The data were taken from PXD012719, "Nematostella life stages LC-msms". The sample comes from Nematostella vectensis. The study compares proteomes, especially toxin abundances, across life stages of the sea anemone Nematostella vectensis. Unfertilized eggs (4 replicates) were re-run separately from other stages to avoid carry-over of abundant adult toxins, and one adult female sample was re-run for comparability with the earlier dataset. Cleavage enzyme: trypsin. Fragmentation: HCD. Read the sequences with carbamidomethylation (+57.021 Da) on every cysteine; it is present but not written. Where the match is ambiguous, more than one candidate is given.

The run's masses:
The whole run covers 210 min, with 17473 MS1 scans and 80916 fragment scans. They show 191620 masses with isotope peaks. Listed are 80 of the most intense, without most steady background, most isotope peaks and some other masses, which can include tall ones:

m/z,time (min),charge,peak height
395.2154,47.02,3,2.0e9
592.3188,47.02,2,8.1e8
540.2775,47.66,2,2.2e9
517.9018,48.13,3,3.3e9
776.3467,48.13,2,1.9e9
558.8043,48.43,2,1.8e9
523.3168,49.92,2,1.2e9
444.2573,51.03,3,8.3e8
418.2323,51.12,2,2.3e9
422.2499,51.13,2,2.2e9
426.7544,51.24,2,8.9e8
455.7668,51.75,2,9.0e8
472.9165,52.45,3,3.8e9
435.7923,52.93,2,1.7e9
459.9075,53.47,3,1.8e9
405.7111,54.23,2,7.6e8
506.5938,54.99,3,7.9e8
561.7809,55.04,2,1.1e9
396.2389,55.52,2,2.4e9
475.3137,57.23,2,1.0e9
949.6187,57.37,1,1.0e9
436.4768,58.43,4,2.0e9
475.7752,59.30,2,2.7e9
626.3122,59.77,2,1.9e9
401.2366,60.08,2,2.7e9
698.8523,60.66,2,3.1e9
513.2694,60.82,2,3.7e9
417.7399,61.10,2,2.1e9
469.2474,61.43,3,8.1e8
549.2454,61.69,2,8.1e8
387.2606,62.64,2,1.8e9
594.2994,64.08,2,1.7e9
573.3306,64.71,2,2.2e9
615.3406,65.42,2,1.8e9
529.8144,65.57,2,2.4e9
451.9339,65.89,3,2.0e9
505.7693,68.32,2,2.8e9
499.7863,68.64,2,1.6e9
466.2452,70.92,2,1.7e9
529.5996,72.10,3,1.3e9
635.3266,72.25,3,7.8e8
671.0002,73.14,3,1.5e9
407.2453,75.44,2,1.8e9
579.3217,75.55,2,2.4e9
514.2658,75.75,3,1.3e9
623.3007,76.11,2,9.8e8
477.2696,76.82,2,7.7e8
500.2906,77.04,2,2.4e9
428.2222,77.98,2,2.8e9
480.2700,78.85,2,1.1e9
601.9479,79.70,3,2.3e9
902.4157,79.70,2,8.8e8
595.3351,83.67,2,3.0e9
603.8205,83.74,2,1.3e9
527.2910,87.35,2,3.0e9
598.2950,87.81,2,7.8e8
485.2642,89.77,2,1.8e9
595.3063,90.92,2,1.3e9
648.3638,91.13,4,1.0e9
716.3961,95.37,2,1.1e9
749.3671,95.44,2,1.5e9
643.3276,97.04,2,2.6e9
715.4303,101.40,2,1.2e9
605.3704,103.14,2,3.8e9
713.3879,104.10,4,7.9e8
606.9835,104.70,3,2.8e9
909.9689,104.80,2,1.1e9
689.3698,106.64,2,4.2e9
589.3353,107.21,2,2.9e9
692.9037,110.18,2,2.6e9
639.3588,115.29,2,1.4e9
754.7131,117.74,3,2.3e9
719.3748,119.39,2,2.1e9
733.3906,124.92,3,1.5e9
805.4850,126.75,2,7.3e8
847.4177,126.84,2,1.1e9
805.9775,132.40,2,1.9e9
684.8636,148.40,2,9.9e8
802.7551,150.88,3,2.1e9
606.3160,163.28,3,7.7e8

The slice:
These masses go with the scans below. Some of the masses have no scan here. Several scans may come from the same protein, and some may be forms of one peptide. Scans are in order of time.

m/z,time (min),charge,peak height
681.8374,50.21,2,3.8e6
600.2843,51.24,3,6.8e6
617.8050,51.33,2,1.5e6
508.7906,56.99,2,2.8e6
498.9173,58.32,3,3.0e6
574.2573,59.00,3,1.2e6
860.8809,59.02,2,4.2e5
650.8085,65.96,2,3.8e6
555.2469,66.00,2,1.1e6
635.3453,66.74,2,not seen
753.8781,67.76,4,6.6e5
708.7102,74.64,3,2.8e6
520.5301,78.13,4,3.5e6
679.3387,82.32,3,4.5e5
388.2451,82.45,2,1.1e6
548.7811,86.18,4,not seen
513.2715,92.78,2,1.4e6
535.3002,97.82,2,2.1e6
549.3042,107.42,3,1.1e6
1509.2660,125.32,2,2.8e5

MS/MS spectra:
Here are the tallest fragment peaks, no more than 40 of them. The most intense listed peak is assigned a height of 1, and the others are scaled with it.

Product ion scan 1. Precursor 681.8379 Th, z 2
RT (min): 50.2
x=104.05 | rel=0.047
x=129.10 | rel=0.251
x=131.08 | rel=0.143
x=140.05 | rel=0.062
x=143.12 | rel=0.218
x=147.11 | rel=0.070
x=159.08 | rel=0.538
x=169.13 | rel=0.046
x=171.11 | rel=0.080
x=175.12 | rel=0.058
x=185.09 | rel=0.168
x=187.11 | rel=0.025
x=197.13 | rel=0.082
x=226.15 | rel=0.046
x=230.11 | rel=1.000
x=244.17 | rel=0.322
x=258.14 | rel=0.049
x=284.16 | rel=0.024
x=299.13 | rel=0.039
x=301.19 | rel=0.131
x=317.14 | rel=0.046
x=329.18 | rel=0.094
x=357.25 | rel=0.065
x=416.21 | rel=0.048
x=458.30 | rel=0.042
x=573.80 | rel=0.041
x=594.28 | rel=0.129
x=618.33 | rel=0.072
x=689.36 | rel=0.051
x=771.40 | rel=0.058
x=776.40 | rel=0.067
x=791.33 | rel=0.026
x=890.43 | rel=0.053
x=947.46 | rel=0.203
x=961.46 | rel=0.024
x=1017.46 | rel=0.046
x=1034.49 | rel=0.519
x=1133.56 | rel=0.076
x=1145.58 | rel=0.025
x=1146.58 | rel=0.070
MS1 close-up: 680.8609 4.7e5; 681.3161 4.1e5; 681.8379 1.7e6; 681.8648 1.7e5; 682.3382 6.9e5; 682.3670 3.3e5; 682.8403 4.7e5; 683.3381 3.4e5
Matched peaks:
mz,ion
147.11,y1
244.17,y2
357.25,y3
458.30,y4
618.33,y5
689.36,y6
776.40,y7
890.43,y8
947.46,y9
1034.49,y10
1133.56,y11
159.08,b2
230.11,b3
329.18,b4
416.21,b5
129.10,y1-H2O
226.15,y2-H2O
1017.46,y10-NH3
594.28,y12-NH3^2
131.08,a2
301.19,a4
143.12,int. AV-CO
171.11,int. AV
187.11,int. VS
258.14,int. AVS
Leading candidate: SAAVSGNSACTLPK (99%)

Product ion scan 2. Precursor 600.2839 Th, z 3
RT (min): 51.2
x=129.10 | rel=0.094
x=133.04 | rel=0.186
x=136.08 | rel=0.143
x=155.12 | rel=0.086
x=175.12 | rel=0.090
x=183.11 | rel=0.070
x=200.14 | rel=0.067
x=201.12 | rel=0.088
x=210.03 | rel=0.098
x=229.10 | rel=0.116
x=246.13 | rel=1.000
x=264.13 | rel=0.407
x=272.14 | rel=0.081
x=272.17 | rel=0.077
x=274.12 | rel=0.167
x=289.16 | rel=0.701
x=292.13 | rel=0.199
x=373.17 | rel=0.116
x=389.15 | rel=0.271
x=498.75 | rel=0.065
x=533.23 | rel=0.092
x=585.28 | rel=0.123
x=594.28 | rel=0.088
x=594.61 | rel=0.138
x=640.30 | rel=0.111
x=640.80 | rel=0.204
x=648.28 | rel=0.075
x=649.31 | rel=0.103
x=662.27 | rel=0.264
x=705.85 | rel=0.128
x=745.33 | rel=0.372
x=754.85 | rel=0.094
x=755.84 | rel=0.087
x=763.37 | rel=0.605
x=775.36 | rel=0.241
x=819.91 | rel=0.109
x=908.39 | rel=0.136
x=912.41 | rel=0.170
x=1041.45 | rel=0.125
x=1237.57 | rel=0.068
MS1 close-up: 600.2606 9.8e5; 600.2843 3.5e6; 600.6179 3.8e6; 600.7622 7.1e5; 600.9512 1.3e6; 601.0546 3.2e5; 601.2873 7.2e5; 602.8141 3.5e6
Matched peaks:
mz,ion
775.36,y6
912.41,y7
594.28,b9^2
745.33,b12^2
129.10,y1-H2O
585.28,b9-H2O^2
594.61,precursor-NH3^3
133.04,immonium C(cam)
136.08,immonium Y
Leading candidate: [Carbamyl]-QICEILSHYSQSYK (30%); anything else (70%)

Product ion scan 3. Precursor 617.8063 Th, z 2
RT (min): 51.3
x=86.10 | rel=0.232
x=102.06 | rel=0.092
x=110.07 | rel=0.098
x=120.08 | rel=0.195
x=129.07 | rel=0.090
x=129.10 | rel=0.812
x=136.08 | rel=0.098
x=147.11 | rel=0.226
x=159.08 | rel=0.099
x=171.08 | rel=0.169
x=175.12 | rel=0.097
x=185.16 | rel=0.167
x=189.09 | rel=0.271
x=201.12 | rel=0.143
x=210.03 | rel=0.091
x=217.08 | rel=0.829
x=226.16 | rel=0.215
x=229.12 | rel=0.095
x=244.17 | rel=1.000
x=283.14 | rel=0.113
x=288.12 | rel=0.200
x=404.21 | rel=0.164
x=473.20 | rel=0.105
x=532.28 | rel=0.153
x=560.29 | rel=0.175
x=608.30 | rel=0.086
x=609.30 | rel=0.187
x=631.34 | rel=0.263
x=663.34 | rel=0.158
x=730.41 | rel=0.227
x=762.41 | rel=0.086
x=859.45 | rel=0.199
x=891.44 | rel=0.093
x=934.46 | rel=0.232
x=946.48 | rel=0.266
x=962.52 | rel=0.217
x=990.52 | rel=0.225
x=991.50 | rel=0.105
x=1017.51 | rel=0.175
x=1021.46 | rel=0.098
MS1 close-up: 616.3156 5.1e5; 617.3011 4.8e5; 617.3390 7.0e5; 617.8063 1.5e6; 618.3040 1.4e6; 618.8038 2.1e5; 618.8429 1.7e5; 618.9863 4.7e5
Matched peaks:
mz,ion
147.11,y1
404.21,y4
532.28,y5
631.34,y6
730.41,y7
859.45,y8
946.48,y9
1017.51,y10
217.08,b2
288.12,b3
129.10,y1-H2O
189.09,a2
102.06,immonium E
Leading candidate: TDASEVVQAGEK isolated at M+1 (99%)

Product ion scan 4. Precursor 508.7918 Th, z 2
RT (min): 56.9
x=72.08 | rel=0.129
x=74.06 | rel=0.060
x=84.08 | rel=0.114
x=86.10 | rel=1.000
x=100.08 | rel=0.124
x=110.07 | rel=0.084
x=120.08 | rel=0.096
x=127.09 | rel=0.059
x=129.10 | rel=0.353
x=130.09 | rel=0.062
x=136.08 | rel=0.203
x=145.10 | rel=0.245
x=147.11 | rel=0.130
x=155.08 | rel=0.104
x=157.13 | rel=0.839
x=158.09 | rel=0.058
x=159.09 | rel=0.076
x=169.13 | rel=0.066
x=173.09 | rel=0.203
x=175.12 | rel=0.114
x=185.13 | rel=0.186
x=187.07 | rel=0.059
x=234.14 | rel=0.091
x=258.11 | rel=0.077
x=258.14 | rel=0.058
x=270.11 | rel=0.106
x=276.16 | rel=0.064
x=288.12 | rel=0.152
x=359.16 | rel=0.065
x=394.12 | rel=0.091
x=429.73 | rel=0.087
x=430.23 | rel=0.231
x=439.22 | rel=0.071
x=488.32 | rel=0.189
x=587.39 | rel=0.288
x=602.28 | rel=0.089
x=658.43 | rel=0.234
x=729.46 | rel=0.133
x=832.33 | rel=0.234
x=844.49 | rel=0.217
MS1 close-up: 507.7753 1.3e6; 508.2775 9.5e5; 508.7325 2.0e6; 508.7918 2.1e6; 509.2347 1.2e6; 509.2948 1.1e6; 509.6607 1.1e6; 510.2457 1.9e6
Matched peaks:
mz,ion
175.12,y1
488.32,y4
587.39,y5
658.43,y6
729.46,y7
844.49,y8
173.09,b2
288.12,b3
359.16,b4
158.09,y1-NH3
155.08,b2-H2O
270.11,b3-H2O
145.10,a2
187.07,int. DA
258.11,int. DAA
72.08,immonium V
74.06,immonium T
86.10,immonium L/I
Leading candidate: ATDAAVTVLR (99%)

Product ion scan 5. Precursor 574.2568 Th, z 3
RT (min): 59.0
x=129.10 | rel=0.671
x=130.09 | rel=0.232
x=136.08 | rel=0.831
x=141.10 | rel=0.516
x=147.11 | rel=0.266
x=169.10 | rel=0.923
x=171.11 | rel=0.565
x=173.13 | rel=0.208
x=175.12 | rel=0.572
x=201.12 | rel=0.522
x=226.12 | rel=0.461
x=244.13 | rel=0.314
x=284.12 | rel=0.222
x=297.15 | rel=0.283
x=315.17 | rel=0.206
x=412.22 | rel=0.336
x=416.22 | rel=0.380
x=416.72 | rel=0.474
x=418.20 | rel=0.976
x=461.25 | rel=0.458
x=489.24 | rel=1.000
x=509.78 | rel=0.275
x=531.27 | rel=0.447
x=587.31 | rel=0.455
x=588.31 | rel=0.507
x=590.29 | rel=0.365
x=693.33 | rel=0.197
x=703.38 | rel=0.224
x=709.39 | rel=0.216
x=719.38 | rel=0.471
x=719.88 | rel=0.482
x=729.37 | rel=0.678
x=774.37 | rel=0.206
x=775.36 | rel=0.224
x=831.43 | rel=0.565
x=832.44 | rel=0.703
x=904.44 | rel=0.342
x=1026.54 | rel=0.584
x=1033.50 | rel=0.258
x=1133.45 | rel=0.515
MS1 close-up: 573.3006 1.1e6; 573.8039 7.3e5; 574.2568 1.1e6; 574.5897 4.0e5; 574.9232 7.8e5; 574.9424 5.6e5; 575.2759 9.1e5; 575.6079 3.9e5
Matched peaks:
mz,ion
175.12,y1
418.20,y4
489.24,y5
588.31,y6
774.37,y8
693.33,y12^2
1133.45,b9
136.08,immonium Y
Leading candidate: GDYYRYEGEVAGADR (90%)
Probable co-eluting peptide: LGGSPFGPAGTGK (2+, m/z 573.30): y1 147.11, b2 171.11, b4 315.17, b5 412.22, y7 587.31, y9 831.43

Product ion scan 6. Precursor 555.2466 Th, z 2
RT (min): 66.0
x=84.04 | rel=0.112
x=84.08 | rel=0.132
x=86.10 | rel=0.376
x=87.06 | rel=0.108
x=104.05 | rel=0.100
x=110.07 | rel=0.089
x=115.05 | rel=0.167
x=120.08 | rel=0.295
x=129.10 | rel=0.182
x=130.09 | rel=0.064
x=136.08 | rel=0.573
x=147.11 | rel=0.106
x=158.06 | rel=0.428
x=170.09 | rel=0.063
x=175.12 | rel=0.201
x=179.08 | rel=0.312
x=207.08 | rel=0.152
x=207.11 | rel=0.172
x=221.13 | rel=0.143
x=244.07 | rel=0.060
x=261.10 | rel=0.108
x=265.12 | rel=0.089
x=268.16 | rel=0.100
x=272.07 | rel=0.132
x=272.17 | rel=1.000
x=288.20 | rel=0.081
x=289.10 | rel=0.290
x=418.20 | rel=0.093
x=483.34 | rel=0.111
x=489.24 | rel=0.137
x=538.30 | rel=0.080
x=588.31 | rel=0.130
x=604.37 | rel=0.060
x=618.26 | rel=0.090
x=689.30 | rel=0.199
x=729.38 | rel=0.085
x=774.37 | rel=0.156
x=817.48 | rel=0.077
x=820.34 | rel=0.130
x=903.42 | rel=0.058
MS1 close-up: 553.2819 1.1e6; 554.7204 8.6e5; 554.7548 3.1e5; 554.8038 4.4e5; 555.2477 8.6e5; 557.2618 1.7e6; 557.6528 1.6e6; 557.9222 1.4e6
Against scan 5, the neutral mass is about 611.27 Da lighter. Shared peaks include scan 5's y1, y4, y5, y6 and y8.
Matched peaks:
mz,ion
175.12,y1
418.20,y4
489.24,y5
588.31,y6
774.37,y8
903.42,y9
207.08,b1
820.34,b8
179.08,a1
84.04,immonium E-H2O
136.08,immonium Y
Leading candidate: [Carbamyl]-YEGEVAGADR (90%)

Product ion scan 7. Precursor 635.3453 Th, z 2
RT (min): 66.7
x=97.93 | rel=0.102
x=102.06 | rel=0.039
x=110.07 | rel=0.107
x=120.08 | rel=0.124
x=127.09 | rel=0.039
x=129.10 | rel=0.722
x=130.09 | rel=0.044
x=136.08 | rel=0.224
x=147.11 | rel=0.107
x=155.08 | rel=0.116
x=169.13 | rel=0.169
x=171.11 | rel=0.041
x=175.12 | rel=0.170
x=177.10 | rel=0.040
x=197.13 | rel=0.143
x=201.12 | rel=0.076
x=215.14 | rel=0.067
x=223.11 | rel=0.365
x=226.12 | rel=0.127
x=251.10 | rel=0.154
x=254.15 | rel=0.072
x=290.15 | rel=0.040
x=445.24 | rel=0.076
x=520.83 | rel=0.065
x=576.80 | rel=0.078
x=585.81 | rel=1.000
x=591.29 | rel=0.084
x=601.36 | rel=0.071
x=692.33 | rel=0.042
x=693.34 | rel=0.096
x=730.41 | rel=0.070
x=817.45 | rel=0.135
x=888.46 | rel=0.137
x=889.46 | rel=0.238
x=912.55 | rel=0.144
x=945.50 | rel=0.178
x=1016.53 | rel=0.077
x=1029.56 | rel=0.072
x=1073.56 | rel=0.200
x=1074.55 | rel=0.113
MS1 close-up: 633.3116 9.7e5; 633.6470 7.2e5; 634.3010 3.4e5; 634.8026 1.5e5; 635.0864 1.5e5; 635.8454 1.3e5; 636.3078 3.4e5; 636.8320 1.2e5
Matched peaks:
mz,ion
175.12,y1
601.36,y5
730.41,y6
817.45,y7
888.46,y8
945.50,y9
1016.53,y10
1073.56,y11
585.81,y12^2
197.13,b2
254.15,b3
576.80,y12-H2O^2
169.13,a2
127.09,int. PG-CO
155.08,int. PG
226.12,int. PGA
102.06,immonium E
Leading candidate: VPGAGASEIELAR (99%)

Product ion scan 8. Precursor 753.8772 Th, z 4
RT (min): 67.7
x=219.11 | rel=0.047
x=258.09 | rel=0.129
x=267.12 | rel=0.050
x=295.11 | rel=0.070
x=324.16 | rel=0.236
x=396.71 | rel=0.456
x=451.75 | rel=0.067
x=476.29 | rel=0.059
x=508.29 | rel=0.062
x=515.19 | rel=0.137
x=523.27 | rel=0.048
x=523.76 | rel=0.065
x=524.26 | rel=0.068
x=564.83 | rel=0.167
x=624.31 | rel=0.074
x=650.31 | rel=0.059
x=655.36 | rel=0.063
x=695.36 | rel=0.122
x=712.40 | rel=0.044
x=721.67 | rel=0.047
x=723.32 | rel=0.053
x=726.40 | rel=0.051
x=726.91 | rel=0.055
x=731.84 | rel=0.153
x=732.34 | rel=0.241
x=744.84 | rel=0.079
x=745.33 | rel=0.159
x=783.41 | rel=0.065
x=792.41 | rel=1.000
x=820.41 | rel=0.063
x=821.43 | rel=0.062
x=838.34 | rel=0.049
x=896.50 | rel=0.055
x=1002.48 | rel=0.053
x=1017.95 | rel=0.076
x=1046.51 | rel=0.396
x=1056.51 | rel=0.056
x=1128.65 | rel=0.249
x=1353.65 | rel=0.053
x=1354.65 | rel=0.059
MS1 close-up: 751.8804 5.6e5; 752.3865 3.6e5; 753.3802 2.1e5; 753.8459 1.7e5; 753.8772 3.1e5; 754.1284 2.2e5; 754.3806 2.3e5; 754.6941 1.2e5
Matched peaks:
mz,ion
476.29,y4
820.41,y7
1046.51,y9
523.76,y9^2
732.34,y12^2
451.75,b8^2
508.29,b9^2
1128.65,b10
564.83,b10^2
726.40,b13^2
723.32,y12-H2O^2
324.16,int. PPE
515.19,int. PCEQ
524.26,y9^2 isotope
726.91,b13^2 isotope
Leading candidate: KVEHHASIILPPEPCEQPETQDLTSR isolated at M+1 (85%); anything else (15%)

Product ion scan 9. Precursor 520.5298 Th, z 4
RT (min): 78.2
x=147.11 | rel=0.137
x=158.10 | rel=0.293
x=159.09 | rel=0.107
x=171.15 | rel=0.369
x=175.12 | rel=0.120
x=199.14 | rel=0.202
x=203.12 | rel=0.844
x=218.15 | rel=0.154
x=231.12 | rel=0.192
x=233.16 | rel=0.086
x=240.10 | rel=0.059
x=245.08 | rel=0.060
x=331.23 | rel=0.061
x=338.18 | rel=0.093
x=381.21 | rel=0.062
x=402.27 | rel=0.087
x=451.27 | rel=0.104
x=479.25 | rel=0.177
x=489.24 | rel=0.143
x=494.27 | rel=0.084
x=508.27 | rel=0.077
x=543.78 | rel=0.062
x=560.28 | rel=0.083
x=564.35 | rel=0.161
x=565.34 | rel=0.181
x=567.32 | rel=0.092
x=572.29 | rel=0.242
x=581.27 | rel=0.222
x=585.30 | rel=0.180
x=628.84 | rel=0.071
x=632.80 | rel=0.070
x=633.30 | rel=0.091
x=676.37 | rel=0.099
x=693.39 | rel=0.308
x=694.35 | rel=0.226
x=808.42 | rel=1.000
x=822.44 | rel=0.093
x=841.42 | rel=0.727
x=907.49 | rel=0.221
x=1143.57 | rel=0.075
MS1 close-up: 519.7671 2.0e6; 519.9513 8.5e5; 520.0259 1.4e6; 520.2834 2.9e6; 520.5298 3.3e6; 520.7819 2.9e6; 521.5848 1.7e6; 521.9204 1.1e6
Matched peaks:
mz,ion
147.11,y1
218.15,y2
331.23,y3
402.27,y4
565.34,y5
693.39,y6
822.44,y7
508.27,b9^2
543.78,b10^2
1143.57,b11
572.29,b11^2
628.84,b12^2
676.37,y6-NH3
Leading candidate: KLTSHAETFAGLEQYAIAK isolated at M+1 (99%)

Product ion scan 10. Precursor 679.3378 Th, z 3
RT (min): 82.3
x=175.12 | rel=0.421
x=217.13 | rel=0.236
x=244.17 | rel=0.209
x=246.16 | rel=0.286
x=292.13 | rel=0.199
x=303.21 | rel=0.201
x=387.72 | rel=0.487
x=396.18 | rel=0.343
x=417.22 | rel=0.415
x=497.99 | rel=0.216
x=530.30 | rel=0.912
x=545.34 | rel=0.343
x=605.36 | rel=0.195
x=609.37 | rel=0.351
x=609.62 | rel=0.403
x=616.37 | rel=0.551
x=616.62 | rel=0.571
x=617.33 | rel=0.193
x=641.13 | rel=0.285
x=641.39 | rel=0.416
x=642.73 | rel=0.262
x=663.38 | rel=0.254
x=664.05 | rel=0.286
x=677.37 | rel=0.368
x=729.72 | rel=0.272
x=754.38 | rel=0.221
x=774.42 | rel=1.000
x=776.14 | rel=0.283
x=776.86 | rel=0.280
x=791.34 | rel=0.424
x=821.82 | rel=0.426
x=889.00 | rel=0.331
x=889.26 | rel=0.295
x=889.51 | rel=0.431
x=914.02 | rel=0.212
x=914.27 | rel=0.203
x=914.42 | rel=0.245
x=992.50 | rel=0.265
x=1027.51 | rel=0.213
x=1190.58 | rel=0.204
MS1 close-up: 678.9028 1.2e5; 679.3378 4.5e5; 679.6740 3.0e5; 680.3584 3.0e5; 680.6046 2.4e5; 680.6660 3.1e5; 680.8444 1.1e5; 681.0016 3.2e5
Matched peaks:
mz,ion
175.12,y1
246.16,y2
617.33,y5
754.38,y6
914.42,y7
1027.51,y8
1190.58,y9
776.86,y12^2
Leading candidate: KQNIAYQYLCHLEEAR (99%)

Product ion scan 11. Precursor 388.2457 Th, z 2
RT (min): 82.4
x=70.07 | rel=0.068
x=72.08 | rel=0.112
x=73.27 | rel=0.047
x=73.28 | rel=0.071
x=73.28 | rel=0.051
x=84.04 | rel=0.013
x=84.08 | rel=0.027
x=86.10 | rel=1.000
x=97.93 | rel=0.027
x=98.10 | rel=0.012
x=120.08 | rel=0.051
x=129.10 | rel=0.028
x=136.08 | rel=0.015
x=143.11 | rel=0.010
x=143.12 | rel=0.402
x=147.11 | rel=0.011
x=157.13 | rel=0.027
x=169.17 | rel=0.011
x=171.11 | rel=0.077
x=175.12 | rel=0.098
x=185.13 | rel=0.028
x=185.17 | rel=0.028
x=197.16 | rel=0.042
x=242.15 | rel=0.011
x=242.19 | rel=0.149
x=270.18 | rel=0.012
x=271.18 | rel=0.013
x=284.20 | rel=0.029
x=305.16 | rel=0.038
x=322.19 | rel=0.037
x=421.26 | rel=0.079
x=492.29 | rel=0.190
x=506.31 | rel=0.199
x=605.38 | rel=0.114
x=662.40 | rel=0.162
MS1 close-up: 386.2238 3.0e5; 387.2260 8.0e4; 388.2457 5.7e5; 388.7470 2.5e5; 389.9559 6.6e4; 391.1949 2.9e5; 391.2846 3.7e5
Matched peaks:
mz,ion
175.12,y1
322.19,y2
506.31,y4
605.38,y5
171.11,b2
270.18,b3
305.16,y2-NH3
143.12,a2
242.19,a3
157.13,int. AL-CO
185.13,int. AL
242.15,int. AVA
284.20,int. VAL
72.08,immonium V
86.10,immonium L/I
120.08,immonium F
Leading candidate: VAVALFR (45%); anything else (55%)

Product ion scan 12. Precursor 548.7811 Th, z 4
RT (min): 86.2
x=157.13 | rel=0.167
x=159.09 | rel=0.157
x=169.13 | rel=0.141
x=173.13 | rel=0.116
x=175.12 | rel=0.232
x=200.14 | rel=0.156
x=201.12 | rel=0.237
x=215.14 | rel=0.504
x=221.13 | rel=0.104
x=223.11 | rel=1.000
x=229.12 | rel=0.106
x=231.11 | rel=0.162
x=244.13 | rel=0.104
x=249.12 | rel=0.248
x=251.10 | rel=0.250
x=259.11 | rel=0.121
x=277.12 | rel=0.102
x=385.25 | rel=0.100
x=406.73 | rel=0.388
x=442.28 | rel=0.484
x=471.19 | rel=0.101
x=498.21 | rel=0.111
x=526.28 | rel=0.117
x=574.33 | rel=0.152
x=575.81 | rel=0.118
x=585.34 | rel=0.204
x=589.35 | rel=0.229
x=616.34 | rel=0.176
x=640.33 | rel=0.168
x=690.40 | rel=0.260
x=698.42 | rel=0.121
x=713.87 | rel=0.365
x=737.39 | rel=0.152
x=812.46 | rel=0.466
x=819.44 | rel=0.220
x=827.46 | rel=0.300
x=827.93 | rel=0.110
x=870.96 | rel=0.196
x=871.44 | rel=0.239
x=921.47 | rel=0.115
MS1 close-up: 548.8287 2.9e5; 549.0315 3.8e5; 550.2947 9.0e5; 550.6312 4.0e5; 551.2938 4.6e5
Matched peaks:
mz,ion
175.12,y1
574.33,y5
737.39,y6
526.28,y9^2
575.81,y10^2
640.33,y11^2
713.87,y12^2
870.96,y15^2
921.47,y16^2
251.10,b2
223.11,a2
Leading candidate: SYVTSNIFEVADKYSPSKR isolated at M+1 (85%); SYVTSN[Deamidated]IFEVADKYSPSKR (10%)
Either deamidation, or the instrument picked a heavier isotope.

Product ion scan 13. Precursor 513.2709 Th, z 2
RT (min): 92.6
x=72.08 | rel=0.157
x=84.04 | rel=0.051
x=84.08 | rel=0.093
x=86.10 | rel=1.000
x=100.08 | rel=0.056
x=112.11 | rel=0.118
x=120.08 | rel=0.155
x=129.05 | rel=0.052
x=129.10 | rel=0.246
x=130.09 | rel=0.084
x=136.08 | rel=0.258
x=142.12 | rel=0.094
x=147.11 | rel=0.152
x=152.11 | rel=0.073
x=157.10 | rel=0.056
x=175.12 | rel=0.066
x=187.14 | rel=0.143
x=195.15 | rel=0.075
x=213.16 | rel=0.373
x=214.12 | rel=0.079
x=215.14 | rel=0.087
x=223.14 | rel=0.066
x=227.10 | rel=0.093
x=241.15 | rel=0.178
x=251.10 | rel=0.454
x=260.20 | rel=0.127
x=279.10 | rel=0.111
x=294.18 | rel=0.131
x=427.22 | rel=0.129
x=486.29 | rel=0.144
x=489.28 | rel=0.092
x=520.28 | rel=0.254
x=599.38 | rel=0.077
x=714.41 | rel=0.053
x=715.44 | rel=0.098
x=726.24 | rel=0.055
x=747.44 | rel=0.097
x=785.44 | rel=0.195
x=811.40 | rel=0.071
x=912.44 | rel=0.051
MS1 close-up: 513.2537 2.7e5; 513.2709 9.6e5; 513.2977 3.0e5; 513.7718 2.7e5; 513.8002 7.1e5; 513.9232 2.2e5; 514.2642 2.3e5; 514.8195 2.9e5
Matched peaks:
mz,ion
147.11,y1
294.18,y2
520.28,y4
811.40,y6
912.44,y7
215.14,b2
129.10,y1-H2O
130.09,y1-NH3
187.14,a2
227.10,int. PE
84.04,immonium E-H2O
84.08,immonium K-NH3
86.10,immonium L/I
120.08,immonium F
136.08,immonium Y
Leading candidate: ITYQPEFK (80%); anything else (20%)

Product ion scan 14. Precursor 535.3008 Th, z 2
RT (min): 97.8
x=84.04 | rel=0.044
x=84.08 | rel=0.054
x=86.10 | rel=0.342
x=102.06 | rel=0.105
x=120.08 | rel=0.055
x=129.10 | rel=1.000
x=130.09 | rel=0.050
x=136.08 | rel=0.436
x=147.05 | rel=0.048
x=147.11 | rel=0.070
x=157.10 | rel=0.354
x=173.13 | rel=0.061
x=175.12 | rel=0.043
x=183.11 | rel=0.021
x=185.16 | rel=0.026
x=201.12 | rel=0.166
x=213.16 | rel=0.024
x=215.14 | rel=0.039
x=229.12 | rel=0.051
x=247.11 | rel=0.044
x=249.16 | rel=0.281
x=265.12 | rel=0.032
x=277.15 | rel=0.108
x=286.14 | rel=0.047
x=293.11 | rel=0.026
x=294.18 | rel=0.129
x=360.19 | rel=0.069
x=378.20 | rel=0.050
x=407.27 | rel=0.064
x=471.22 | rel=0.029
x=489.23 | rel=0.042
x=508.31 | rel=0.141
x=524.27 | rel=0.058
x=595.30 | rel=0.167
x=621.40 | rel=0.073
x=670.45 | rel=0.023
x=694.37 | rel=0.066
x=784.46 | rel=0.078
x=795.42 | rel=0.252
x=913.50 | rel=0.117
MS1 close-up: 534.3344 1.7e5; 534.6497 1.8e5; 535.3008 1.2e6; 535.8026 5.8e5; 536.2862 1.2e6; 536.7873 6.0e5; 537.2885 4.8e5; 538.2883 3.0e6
Matched peaks:
mz,ion
147.11,y1
294.18,y2
407.27,y3
508.31,y4
621.40,y5
784.46,y6
913.50,y7
157.10,b2
286.14,b3
130.09,y1-NH3
277.15,y2-NH3
129.10,a2
201.12,int. VE-CO
215.14,int. IT
229.12,int. VE
265.12,int. EY-CO
293.11,int. EY
360.19,int. YIT-H2O
378.20,int. YIT
84.04,immonium E-H2O
84.08,immonium K-NH3
86.10,immonium L/I
102.06,immonium E
120.08,immonium F
136.08,immonium Y
Leading candidate: GVEYITLFK (99%)

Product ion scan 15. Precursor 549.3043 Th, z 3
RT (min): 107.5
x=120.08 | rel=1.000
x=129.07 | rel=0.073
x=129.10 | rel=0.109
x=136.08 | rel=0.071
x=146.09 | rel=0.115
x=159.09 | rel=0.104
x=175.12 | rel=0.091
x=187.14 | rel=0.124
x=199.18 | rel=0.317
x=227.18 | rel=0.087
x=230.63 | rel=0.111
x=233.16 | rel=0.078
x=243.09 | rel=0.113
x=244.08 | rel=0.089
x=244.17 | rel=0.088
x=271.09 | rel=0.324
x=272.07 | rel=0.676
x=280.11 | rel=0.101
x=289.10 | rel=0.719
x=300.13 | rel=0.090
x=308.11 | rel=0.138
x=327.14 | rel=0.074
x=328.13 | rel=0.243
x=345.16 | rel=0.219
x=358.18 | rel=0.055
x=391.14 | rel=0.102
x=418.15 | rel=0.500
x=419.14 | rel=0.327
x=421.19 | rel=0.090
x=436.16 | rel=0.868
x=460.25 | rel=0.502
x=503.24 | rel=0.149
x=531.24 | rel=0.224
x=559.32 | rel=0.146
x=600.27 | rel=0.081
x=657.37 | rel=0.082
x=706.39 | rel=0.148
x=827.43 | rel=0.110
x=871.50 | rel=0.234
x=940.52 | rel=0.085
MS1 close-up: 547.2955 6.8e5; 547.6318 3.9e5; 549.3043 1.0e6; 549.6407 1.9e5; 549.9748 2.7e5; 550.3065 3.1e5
Matched peaks:
mz,ion
175.12,y1
460.25,y4
230.63,y4^2
559.32,y5
706.39,y6
827.43,b7
940.52,b8
600.27,int. PELME
120.08,immonium F
Leading candidate: KVPELMEIFVPSTR (90%)

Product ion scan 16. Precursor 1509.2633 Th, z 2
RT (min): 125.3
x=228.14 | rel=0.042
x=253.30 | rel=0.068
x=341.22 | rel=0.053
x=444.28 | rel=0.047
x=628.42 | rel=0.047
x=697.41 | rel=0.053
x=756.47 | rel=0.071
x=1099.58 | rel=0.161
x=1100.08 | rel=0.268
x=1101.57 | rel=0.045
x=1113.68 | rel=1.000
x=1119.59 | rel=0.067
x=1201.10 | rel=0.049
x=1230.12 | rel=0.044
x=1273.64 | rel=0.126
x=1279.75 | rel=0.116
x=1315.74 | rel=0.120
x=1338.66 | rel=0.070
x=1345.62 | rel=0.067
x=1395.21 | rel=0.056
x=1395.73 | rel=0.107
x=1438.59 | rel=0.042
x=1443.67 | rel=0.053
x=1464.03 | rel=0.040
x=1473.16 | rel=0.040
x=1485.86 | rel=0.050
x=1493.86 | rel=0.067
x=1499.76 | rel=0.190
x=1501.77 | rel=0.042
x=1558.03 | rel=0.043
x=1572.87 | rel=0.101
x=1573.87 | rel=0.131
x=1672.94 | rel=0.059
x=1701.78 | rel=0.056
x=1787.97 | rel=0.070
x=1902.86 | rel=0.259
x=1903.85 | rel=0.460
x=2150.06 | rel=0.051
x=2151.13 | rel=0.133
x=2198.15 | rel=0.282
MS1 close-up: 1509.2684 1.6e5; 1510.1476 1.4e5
Matched peaks:
mz,ion
628.42,y5
756.47,y6
1113.68,y9
1315.74,y11
1485.86,y13
1572.87,y14
228.14,b2
341.22,b3
1443.67,b13
1902.86,b18
1499.76,precursor-NH3^2
1573.87,y14 isotope
Leading candidate: NLIMSGYSPEHDVSGISDPFLQVQIIR isolated at M+2 (90%)

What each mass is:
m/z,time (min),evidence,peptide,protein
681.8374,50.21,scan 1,SAAVSGNSACTLPK,BPTI/Kunitz inhibitor domain-containing protein (A7T2J6)
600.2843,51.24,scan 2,[Carbamyl]-QICEILSHYSQSYK (only a guess),"Thioredoxin domain-containing protein (A7RQK5), if the peptide is right"
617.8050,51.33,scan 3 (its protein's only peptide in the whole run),TDASEVVQAGEK isolated at M+1,RING-type E3 ubiquitin transferase (A7S739) (rests on one peptide)
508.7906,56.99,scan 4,ATDAAVTVLR,T-complex protein 1 subunit theta (A7SBU6)
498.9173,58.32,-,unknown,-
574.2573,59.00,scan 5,GDYYRYEGEVAGADR,14-3-3 domain-containing protein (A7S0E0)
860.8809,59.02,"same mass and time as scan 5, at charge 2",GDYYRYEGEVAGADR,14-3-3 domain-containing protein (A7S0E0)
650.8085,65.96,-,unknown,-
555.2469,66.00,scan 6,[Carbamyl]-YEGEVAGADR,14-3-3 domain-containing protein (A7S0E0)
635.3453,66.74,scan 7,VPGAGASEIELAR,T-complex protein 1 subunit theta (A7SBU6)
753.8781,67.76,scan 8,KVEHHASIILPPEPCEQPETQDLTSR isolated at M+1,Thioredoxin domain-containing protein (A7RQK5)
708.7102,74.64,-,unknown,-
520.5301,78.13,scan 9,KLTSHAETFAGLEQYAIAK isolated at M+1,T-complex protein 1 subunit theta (A7SBU6)
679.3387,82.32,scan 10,KQNIAYQYLCHLEEAR,Calponin-homology (CH) domain-containing protein (A7SXE6)
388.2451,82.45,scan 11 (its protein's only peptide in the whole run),VAVALFR (only a guess),"DDE Tnp4 domain-containing protein (A7SE66), if the peptide is right (rests on one peptide)"
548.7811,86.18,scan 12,SYVTSNIFEVADKYSPSKR isolated at M+1,Clathrin/coatomer adaptor adaptin-like N-terminal domain-containing protein (A7S2T7)
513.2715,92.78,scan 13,ITYQPEFK (uncertain),"Vitellogenin (A7S177), if the peptide is right"
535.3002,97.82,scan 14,GVEYITLFK,Clathrin/coatomer adaptor adaptin-like N-terminal domain-containing protein (A7S2T7)
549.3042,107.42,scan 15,KVPELMEIFVPSTR,Clathrin/coatomer adaptor adaptin-like N-terminal domain-containing protein (A7S2T7)
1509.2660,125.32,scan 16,NLIMSGYSPEHDVSGISDPFLQVQIIR isolated at M+2,Clathrin/coatomer adaptor adaptin-like N-terminal domain-containing protein (A7S2T7)

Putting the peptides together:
- Scans 4, 7 and 9: 3 peptides of T-complex protein 1 subunit theta (NEMVEDRAFT_v1g244189, A7SBU6). These scans cover residues 408-439 and 510-519 of its 543 residues.
- Scans 5 and 6: 2 peptides of 14-3-3 domain-containing protein (NEMVEDRAFT_v1g184113, A7S0E0). These scans cover residues 124-138 of its 242 residues.
- Scans 12, 14, 15 and 16: 4 peptides of Clathrin/coatomer adaptor adaptin-like N-terminal domain-containing protein (NEMVEDRAFT_v1g102295, A7S2T7). These scans cover residues 167-180, 225-251, 398-416 and 562-570 of its 617 residues.